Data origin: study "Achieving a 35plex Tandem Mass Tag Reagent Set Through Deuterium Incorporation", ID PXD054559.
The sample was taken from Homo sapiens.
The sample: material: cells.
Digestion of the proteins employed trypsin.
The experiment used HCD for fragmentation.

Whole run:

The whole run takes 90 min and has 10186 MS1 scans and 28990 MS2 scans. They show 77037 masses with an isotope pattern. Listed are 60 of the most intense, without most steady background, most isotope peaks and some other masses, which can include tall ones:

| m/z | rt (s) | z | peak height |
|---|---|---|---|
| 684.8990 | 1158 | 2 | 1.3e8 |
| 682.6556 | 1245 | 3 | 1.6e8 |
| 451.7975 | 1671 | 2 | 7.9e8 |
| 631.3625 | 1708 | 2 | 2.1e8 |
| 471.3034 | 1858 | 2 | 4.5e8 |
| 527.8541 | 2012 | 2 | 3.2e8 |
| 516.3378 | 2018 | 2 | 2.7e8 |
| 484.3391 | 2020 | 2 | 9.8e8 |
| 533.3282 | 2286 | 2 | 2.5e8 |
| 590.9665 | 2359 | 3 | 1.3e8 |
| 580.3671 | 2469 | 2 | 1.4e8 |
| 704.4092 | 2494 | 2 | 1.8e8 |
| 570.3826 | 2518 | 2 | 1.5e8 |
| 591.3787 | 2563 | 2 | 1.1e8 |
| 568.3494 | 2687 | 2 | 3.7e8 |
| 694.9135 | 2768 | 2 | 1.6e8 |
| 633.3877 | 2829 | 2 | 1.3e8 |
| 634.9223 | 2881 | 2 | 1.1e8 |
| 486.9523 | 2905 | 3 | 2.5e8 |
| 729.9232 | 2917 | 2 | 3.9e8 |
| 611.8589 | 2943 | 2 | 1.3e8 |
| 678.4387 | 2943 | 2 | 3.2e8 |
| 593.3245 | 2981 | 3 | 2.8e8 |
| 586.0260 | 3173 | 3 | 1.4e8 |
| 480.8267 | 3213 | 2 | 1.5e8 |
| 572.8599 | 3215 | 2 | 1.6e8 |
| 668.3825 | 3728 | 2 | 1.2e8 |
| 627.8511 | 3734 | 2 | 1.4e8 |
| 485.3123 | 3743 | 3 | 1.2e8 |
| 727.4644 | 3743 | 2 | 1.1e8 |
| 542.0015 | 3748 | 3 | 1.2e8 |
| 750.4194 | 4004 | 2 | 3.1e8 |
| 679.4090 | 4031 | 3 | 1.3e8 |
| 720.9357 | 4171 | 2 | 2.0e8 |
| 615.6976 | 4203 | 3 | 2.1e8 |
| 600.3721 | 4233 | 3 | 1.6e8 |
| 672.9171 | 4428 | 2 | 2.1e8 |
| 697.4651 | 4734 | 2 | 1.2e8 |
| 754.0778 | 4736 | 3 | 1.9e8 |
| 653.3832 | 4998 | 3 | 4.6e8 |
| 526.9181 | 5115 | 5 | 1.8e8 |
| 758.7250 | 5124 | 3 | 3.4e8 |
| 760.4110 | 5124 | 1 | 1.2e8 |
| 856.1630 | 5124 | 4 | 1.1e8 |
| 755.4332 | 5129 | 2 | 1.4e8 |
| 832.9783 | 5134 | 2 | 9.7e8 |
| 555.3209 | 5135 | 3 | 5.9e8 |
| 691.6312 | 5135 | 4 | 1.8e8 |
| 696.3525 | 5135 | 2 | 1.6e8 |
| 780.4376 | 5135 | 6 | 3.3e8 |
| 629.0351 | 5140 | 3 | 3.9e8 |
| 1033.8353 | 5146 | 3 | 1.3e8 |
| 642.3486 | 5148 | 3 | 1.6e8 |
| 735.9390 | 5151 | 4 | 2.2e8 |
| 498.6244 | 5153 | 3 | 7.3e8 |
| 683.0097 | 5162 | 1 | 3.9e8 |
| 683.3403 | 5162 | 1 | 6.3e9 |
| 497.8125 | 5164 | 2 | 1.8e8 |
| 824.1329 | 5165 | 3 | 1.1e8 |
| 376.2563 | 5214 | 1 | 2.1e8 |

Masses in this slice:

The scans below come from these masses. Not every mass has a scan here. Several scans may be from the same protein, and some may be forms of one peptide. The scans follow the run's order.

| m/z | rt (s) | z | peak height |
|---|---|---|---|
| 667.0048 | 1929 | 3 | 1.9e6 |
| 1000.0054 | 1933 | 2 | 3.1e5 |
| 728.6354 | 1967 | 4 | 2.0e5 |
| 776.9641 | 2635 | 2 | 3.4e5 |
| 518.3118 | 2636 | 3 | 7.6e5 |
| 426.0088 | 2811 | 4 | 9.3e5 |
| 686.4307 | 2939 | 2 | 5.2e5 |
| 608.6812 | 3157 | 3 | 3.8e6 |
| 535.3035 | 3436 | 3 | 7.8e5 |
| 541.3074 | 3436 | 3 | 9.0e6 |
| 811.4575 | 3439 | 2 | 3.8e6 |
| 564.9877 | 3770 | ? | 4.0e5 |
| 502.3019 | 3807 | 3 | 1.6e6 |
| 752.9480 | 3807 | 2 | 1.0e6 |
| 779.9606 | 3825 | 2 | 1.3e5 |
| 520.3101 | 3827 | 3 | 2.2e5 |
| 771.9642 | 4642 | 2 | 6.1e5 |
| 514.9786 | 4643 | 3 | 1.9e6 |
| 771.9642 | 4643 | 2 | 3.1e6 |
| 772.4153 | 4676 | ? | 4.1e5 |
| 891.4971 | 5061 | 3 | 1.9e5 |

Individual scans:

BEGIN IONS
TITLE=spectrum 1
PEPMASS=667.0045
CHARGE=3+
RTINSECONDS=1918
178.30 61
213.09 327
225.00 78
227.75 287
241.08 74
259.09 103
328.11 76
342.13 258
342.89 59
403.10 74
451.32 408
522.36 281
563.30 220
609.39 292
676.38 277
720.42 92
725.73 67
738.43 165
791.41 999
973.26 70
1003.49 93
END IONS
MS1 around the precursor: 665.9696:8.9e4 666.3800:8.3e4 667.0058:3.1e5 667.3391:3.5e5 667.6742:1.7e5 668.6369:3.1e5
Possible sequences:
  (+304.21)-EEIDPDEEESAK(+304.21) - 0.99
Protein: Ribosome biogenesis protein BMS1 homolog (BMS1, Q14692)
Peak identities: 791.41 b4; 451.32 y1; 213.09 int DP; 609.39 y3; 522.36 y2; 676.38 b3; 342.13 int PDE; 563.30 b2; 738.43 y4; 259.09 int EE; 1003.49 b6; 720.42 y4-H2O; 328.11 int DPD; 241.08 int EE-H2O

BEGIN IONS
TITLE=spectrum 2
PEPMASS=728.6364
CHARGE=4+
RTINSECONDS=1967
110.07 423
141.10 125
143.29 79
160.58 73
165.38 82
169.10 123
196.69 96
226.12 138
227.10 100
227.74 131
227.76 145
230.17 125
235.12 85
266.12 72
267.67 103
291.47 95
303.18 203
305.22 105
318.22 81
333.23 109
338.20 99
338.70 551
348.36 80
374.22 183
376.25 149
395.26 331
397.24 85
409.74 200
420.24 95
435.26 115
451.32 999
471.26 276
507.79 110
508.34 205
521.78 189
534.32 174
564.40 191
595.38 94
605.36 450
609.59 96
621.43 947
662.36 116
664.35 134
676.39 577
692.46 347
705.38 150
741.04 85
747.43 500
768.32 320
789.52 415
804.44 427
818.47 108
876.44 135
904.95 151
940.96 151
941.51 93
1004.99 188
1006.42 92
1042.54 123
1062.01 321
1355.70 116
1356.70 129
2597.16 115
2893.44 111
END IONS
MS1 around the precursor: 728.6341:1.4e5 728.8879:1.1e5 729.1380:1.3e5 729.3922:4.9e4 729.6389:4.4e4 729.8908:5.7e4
Possible sequences:
  (+304.21)-ASAAAAAGGGATGHPGGGQGAENPAGLK(+304.21) - 0.99
Protein: Sperm-associated antigen 1 (SPAG1, Q07617)
Peak identities: 451.32 y1; 621.43 y3; 676.39 b5; 747.43 b6; 605.36 b4; 110.07 H immonium; 789.52 y5; 692.46 y4; 395.26 y5²⁺; 1062.01 b23²⁺; 564.40 y2; 1004.99 b22²⁺; 534.32 b3; 904.95 b20²⁺; 376.25 b1; 226.12 int PAG; 876.44 b19²⁺; 1356.70 b14 13C; 141.10 int PA-CO; 169.10 int PA; 1355.70 b14; 818.47 b7; 305.22 cleaved tag; 235.12 int HP

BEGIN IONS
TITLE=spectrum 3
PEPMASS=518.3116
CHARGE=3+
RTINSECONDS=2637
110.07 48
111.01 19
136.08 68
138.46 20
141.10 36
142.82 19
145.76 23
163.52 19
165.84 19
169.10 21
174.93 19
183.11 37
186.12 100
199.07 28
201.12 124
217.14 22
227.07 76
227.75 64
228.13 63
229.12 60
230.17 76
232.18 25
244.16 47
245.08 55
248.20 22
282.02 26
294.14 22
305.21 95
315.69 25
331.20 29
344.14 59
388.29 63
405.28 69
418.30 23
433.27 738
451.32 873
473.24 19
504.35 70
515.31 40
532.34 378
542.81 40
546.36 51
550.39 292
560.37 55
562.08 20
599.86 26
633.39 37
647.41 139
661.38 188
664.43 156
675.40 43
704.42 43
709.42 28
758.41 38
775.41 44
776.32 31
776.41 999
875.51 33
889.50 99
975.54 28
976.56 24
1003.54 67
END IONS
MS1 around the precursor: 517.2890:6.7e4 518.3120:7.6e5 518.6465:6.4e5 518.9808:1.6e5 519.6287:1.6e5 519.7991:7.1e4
Possible sequences:
  (+304.21)-QVEDLNVK(+304.21) - 0.99
Protein: Hyaluronan mediated motility receptor (HMMR, O75330)
Peak identities: 776.41 b4; 451.32 y1; 433.27 b1; 532.34 b2; 550.39 y2; 661.38 b3; 664.43 y3; 647.41 y3-NH3; 201.12 int VE-CO; 889.50 b5; 305.21 cleaved tag; 227.07 int ED-H2O; 504.35 a2; 405.28 a1; 1003.54 b6; 228.13 int LN; 229.12 int VE; 344.14 int VED; 245.08 int ED; 515.31 b2-NH3; 758.41 b4-H2O; 633.39 a3; 875.51 y5-NH3; 975.54 a6

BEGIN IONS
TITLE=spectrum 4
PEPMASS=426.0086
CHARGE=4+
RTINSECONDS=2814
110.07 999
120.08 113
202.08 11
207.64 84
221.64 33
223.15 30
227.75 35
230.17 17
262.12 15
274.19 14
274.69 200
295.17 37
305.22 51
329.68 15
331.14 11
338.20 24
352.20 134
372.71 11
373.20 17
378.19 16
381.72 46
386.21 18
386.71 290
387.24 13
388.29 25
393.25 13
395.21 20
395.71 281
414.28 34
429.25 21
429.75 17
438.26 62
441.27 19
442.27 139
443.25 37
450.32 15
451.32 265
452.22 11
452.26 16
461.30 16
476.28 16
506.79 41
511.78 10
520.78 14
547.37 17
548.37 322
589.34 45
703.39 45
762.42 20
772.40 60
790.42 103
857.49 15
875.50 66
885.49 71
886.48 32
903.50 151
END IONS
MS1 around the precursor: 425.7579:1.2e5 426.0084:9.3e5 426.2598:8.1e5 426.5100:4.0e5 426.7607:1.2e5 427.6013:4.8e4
Possible sequences:
  (+304.21)-HFNSLHIPK(+304.21) - 0.99
Protein: Ribosome biogenesis protein BMS1 homolog (BMS1, Q14692)
Peak identities: 110.07 H immonium; 548.37 y2; 386.71 b4-H2O²⁺; 395.71 b4²⁺; 451.32 y1; 274.69 y2²⁺; 903.50 b5; 442.27 b1; 352.20 b3²⁺; 120.08 F immonium; 790.42 b4; 885.49 b5-H2O; 875.50 a5; 772.40 b4-H2O; 305.22 cleaved tag; 589.34 b2; 703.39 b3; 443.25 b5-H2O²⁺; 295.17 b2²⁺; 414.28 a1; 221.64 b1²⁺; 886.48 b5-NH3; 762.42 a4; 452.26 b5²⁺; 262.12 int FN; 520.78 b6²⁺; 202.08 int NS; 511.78 b6-H2O²⁺

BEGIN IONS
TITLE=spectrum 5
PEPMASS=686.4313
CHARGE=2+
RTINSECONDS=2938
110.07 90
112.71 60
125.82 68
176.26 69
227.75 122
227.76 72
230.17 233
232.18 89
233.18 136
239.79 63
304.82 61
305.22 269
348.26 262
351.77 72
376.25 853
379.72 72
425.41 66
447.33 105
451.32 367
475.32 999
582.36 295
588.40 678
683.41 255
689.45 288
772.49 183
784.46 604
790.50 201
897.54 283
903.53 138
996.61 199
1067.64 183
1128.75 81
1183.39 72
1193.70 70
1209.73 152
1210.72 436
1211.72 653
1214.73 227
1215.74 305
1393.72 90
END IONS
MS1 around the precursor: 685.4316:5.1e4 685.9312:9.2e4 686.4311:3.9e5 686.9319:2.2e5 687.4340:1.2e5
Possible sequences:
  (+304.21)-AVITTMK(+304.21) - 0.99
Protein: 3-ketodihydrosphingosine reductase (KDSR, Q06136)
Peak identities: 475.32 b2; 376.25 b1; 588.40 b3; 784.46 y4; 451.32 y1; 582.36 y2; 689.45 b4; 897.54 y5; 305.22 cleaved tag; 348.26 a1; 683.41 y3; 790.50 b5; 996.61 y6; 772.49 b5-H2O; 903.53 b6-H2O; 447.33 a2

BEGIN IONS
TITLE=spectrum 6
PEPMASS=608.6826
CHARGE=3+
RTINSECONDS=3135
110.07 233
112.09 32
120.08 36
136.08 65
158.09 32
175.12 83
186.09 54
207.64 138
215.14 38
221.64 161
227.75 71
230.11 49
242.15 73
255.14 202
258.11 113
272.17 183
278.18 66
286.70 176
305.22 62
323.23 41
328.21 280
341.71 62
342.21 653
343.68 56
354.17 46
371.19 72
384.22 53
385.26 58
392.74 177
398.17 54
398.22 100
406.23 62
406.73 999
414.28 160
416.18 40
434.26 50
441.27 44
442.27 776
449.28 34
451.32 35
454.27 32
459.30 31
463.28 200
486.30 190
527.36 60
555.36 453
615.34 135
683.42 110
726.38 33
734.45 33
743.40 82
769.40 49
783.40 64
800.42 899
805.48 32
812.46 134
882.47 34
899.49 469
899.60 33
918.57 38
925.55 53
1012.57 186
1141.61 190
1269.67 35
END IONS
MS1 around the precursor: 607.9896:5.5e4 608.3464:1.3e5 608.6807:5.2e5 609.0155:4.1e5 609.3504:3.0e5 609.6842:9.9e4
Possible sequences:
  (+304.21)-HLQELVGQETLPR - 0.99
Protein: Negative elongation factor B (NELFB, Q8WX92)
Peak identities: 406.73 b4²⁺; 800.42 y7; 442.27 b1; 342.21 b3²⁺; 899.49 y8; 555.36 b2; 110.07 H immonium; 255.14 y2-NH3; 463.28 b5²⁺; 1141.61 y10; 486.30 y4; 1012.57 y9; 272.17 y2; 221.64 b1²⁺; 414.28 a1; 615.34 y5; 812.46 b4; 258.11 int QE; 683.42 b3; 398.22 b4-NH3²⁺; 175.12 y1; 743.40 y6; 242.15 int LQ; 371.19 int LQE; 278.18 b2²⁺; 783.40 y7-NH3; 305.22 cleaved tag; 527.36 a2; 385.26 y3; 186.09 int GQ; 925.55 b5; 230.11 int QE-CO; 416.18 int GQET; 215.14 int TL; 1269.67 y11; 882.47 y8-NH3; 726.38 y6-NH3; 112.09 R-NH3 immonium; 158.09 y1-NH3; 454.27 b5-H2O²⁺

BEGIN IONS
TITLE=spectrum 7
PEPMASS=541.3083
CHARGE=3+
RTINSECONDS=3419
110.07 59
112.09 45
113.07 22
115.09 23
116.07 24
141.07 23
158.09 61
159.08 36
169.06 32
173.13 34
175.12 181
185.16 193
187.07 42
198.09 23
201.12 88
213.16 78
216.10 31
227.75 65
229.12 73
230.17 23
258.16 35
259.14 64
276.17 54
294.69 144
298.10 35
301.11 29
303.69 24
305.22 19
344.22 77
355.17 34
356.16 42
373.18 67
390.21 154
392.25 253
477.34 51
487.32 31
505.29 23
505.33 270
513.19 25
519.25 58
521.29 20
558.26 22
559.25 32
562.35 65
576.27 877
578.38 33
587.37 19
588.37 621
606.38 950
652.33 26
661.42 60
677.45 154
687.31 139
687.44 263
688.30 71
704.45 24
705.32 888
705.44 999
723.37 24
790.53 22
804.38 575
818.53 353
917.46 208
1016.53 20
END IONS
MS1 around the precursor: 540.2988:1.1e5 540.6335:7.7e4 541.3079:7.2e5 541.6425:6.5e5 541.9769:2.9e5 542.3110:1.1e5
Possible sequences:
  (+304.21)-SITVLVEGENTR - 0.99
Protein: DNA replication licensing factor MCM7 (MCM7, P33993)
Peak identities: 705.44 b4; 606.38 b3; 705.32 y6; 576.27 y5; 588.37 b3-H2O; 804.38 y7; 818.53 b5; 505.33 b2; 687.44 b4-H2O; 392.25 b1; 917.46 y8; 185.16 int VL-CO; 175.12 y1; 390.21 y3; 677.45 a4; 687.31 y6-H2O; 201.12 int TV; 213.16 int VL; 229.12 int VE; 373.18 y3-NH3; 259.14 y2-NH3; 158.09 y1-NH3; 519.25 y4; 276.17 y2; 477.34 a2; 112.09 R-NH3 immonium; 187.07 int EG; 159.08 int EG-CO; 258.16 y2-H2O; 173.13 int TV-CO; 578.38 a3; 169.06 int EG-H2O; 559.25 y5-NH3; 487.32 b2-H2O; 216.10 int NT; 301.11 int GEN; 198.09 int NT-H2O; 558.26 y5-H2O; 1016.53 y9; 305.22 cleaved tag

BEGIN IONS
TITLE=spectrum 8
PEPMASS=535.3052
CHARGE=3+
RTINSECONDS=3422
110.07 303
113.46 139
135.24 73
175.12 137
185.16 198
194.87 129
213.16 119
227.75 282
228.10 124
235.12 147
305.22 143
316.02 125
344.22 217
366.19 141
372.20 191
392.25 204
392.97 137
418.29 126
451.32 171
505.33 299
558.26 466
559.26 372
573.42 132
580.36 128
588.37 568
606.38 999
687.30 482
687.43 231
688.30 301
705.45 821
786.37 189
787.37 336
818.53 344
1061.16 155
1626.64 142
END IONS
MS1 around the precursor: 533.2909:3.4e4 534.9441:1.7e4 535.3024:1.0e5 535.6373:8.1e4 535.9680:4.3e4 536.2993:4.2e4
Relative to scan 7, the neutral mass is about 18.01 Da lighter. The peaks in common include that scan's b1, b2, b3, b4, b5 and y1. Shifted by that mass: that scan's y3 to 372.20, y5 to 558.26, y6 to 687.30, y7 to 786.37.
Possible sequences:
  (+304.21)-SITVLVEGENT(-18.01)R - 0.85
Protein: DNA replication licensing factor MCM7 (MCM7, P33993)
Peak identities: 606.38 b3; 705.45 b4; 588.37 b3-H2O; 687.30 y6; 558.26 y5; 818.53 b5; 505.33 b2; 687.43 b4-H2O; 392.25 b1; 185.16 int VL-CO; 372.20 y3; 786.37 y7; 305.22 cleaved tag; 175.12 y1; 213.16 int VL

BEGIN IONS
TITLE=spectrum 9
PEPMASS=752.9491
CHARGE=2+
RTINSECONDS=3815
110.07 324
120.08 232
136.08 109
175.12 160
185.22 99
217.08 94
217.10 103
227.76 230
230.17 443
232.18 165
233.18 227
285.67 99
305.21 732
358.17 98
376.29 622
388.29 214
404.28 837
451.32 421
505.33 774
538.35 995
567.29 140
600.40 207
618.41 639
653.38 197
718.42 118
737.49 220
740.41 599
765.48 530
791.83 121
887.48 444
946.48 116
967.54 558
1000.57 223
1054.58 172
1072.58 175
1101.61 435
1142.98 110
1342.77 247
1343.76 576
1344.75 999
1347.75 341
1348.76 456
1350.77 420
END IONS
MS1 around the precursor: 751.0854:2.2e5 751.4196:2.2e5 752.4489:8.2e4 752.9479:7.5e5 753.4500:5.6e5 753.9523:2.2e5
Possible sequences:
  (+304.21)-VTLFSDSK(+304.21) - 0.99
Protein: Ribosome biogenesis protein BMS1 homolog (BMS1, Q14692)
Peak identities: 538.35 y2; 404.28 b1; 505.33 b2; 305.21 cleaved tag; 618.41 b3; 376.29 a1; 740.41 y4; 967.54 b6; 765.48 b4; 887.48 y5; 1101.61 y7; 451.32 y1; 120.08 F immonium; 1000.57 y6; 737.49 a4; 600.40 b3-H2O; 653.38 y3; 1054.58 b7

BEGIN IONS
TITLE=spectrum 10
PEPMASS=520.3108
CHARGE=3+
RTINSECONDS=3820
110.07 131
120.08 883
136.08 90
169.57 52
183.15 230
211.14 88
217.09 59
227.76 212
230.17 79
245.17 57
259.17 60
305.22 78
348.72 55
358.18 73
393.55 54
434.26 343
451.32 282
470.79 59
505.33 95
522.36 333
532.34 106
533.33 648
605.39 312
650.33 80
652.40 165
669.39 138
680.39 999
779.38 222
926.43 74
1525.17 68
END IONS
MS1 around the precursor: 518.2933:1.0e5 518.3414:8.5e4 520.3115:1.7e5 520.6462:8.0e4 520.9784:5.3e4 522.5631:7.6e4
Possible sequences:
  (+304.21)-EVFPIM(+15.99)AK(+304.21) - 0.99
Protein: Mannose-1-phosphate guanylyltransferase catalytic subunit beta (GMPPB, Q9Y5P6)
Peak identities: 680.39 b3; 120.08 F immonium; 533.33 b2; 434.26 b1; 522.36 y2; 605.39 y3-CH4SO; 451.32 y1; 183.15 int PI-CO; 652.40 a3; 669.39 y3; 505.33 a2; 211.14 int PI; 305.22 cleaved tag; 358.18 int PIM(+15.99)

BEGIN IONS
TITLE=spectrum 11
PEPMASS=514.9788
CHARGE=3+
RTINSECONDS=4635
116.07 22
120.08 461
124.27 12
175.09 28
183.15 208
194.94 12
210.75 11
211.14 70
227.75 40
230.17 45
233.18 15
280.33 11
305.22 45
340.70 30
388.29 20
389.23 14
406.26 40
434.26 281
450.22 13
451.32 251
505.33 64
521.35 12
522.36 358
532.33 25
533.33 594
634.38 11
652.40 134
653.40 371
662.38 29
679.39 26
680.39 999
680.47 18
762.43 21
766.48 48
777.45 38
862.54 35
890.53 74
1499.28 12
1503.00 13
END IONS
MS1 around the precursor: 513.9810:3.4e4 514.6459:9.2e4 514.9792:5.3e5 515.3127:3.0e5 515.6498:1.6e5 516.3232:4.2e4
Relative to scan 10, this peptide measures about 16.00 Da lighter. Recurring here: scan 10's b1, b2, b3, y1 and y2. Moved by the same mass: that scan's y3 to 653.40.
Possible sequences:
  (+304.21)-EVFPIMAK(+304.21) - 0.99
Protein: Mannose-1-phosphate guanylyltransferase catalytic subunit beta (GMPPB, Q9Y5P6)
Peak identities: 680.39 b3; 533.33 b2; 120.08 F immonium; 653.40 y3; 522.36 y2; 434.26 b1; 451.32 y1; 183.15 int PI-CO; 652.40 a3; 890.53 b5; 211.14 int PI; 505.33 a2; 766.48 y4; 305.22 cleaved tag; 406.26 a1; 777.45 b4; 862.54 a5; 662.38 b3-H2O

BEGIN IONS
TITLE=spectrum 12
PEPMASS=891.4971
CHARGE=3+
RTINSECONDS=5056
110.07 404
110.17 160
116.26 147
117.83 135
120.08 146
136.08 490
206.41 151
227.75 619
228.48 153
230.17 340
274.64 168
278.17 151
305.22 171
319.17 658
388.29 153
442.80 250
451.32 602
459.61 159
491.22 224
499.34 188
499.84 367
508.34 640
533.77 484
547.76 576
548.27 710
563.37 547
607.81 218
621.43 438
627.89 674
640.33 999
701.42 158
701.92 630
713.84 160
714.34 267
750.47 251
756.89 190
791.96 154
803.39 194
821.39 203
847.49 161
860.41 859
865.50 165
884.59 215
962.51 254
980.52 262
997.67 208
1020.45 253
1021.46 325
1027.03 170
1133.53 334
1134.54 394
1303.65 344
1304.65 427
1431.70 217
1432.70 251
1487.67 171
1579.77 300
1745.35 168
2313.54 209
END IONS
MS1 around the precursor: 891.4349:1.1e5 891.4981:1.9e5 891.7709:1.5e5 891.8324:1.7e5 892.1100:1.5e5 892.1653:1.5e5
Possible sequences:
  (+304.21)-K(+304.21)FLQEFYQDDELGK(+304.21) - 0.99
Protein: DNA replication licensing factor MCM7 (MCM7, P33993)
Peak identities: 627.89 b5²⁺; 508.34 y2; 451.32 y1; 563.37 b4²⁺; 136.08 Y immonium; 621.43 y3; 980.52 y6; 962.51 y6-H2O; 750.47 y4; 442.80 b2²⁺; 884.59 b2; 997.67 b3; 499.34 b3²⁺; 305.22 cleaved tag; 865.50 y5; 847.49 y5-H2O; 701.42 b6²⁺; 120.08 F immonium

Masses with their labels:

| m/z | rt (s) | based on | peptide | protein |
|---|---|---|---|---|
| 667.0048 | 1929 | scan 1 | (+304.21)-EEIDPDEEESAK(+304.21) | BMS1 |
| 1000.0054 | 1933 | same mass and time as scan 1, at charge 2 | (+304.21)-EEIDPDEEESAK(+304.21) | BMS1 |
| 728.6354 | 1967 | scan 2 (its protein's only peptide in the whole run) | (+304.21)-ASAAAAAGGGATGHPGGGQGAENPAGLK(+304.21) | SPAG1 (rests on one peptide) |
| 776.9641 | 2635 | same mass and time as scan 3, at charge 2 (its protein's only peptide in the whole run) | (+304.21)-QVEDLNVK(+304.21) | HMMR (rests on one peptide) |
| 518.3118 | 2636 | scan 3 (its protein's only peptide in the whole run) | (+304.21)-QVEDLNVK(+304.21) | HMMR (rests on one peptide) |
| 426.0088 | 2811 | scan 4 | (+304.21)-HFNSLHIPK(+304.21) | BMS1 |
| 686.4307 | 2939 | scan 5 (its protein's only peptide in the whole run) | (+304.21)-AVITTMK(+304.21) | KDSR (rests on one peptide) |
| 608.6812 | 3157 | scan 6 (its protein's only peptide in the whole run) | (+304.21)-HLQELVGQETLPR | NELFB (rests on one peptide) |
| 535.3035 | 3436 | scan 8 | (+304.21)-SITVLVEGENT(-18.01)R | MCM7 |
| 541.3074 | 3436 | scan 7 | (+304.21)-SITVLVEGENTR | MCM7 |
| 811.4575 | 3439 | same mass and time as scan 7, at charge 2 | (+304.21)-SITVLVEGENTR | MCM7 |
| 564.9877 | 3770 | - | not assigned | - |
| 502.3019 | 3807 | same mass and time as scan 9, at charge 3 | (+304.21)-VTLFSDSK(+304.21) | BMS1 |
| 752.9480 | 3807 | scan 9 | (+304.21)-VTLFSDSK(+304.21) | BMS1 |
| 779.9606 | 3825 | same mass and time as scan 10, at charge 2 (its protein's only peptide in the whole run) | (+304.21)-EVFPIM(+15.99)AK(+304.21) | GMPPB (rests on one peptide) |
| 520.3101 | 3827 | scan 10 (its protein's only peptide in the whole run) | (+304.21)-EVFPIM(+15.99)AK(+304.21) | GMPPB (rests on one peptide) |
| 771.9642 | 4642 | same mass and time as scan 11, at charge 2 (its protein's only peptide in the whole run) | (+304.21)-EVFPIMAK(+304.21) | GMPPB (rests on one peptide) |
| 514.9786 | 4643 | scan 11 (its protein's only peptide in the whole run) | (+304.21)-EVFPIMAK(+304.21) | GMPPB (rests on one peptide) |
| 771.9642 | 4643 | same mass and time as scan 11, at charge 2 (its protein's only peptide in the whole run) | (+304.21)-EVFPIMAK(+304.21) | GMPPB (rests on one peptide) |
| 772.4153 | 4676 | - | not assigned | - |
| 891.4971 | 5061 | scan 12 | (+304.21)-K(+304.21)FLQEFYQDDELGK(+304.21) | MCM7 |

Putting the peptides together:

- Scans 1, 4 and 9: 3 peptides of Ribosome biogenesis protein BMS1 homolog (BMS1, Q14692). These scans cover residues 392-399, 811-822 and 1160-1168 of its 1282 residues.
- Scans 7, 8 and 12: 2 peptides of DNA replication licensing factor MCM7 (MCM7, P33993). These scans cover residues 15-28 and 252-263 of its 719 residues.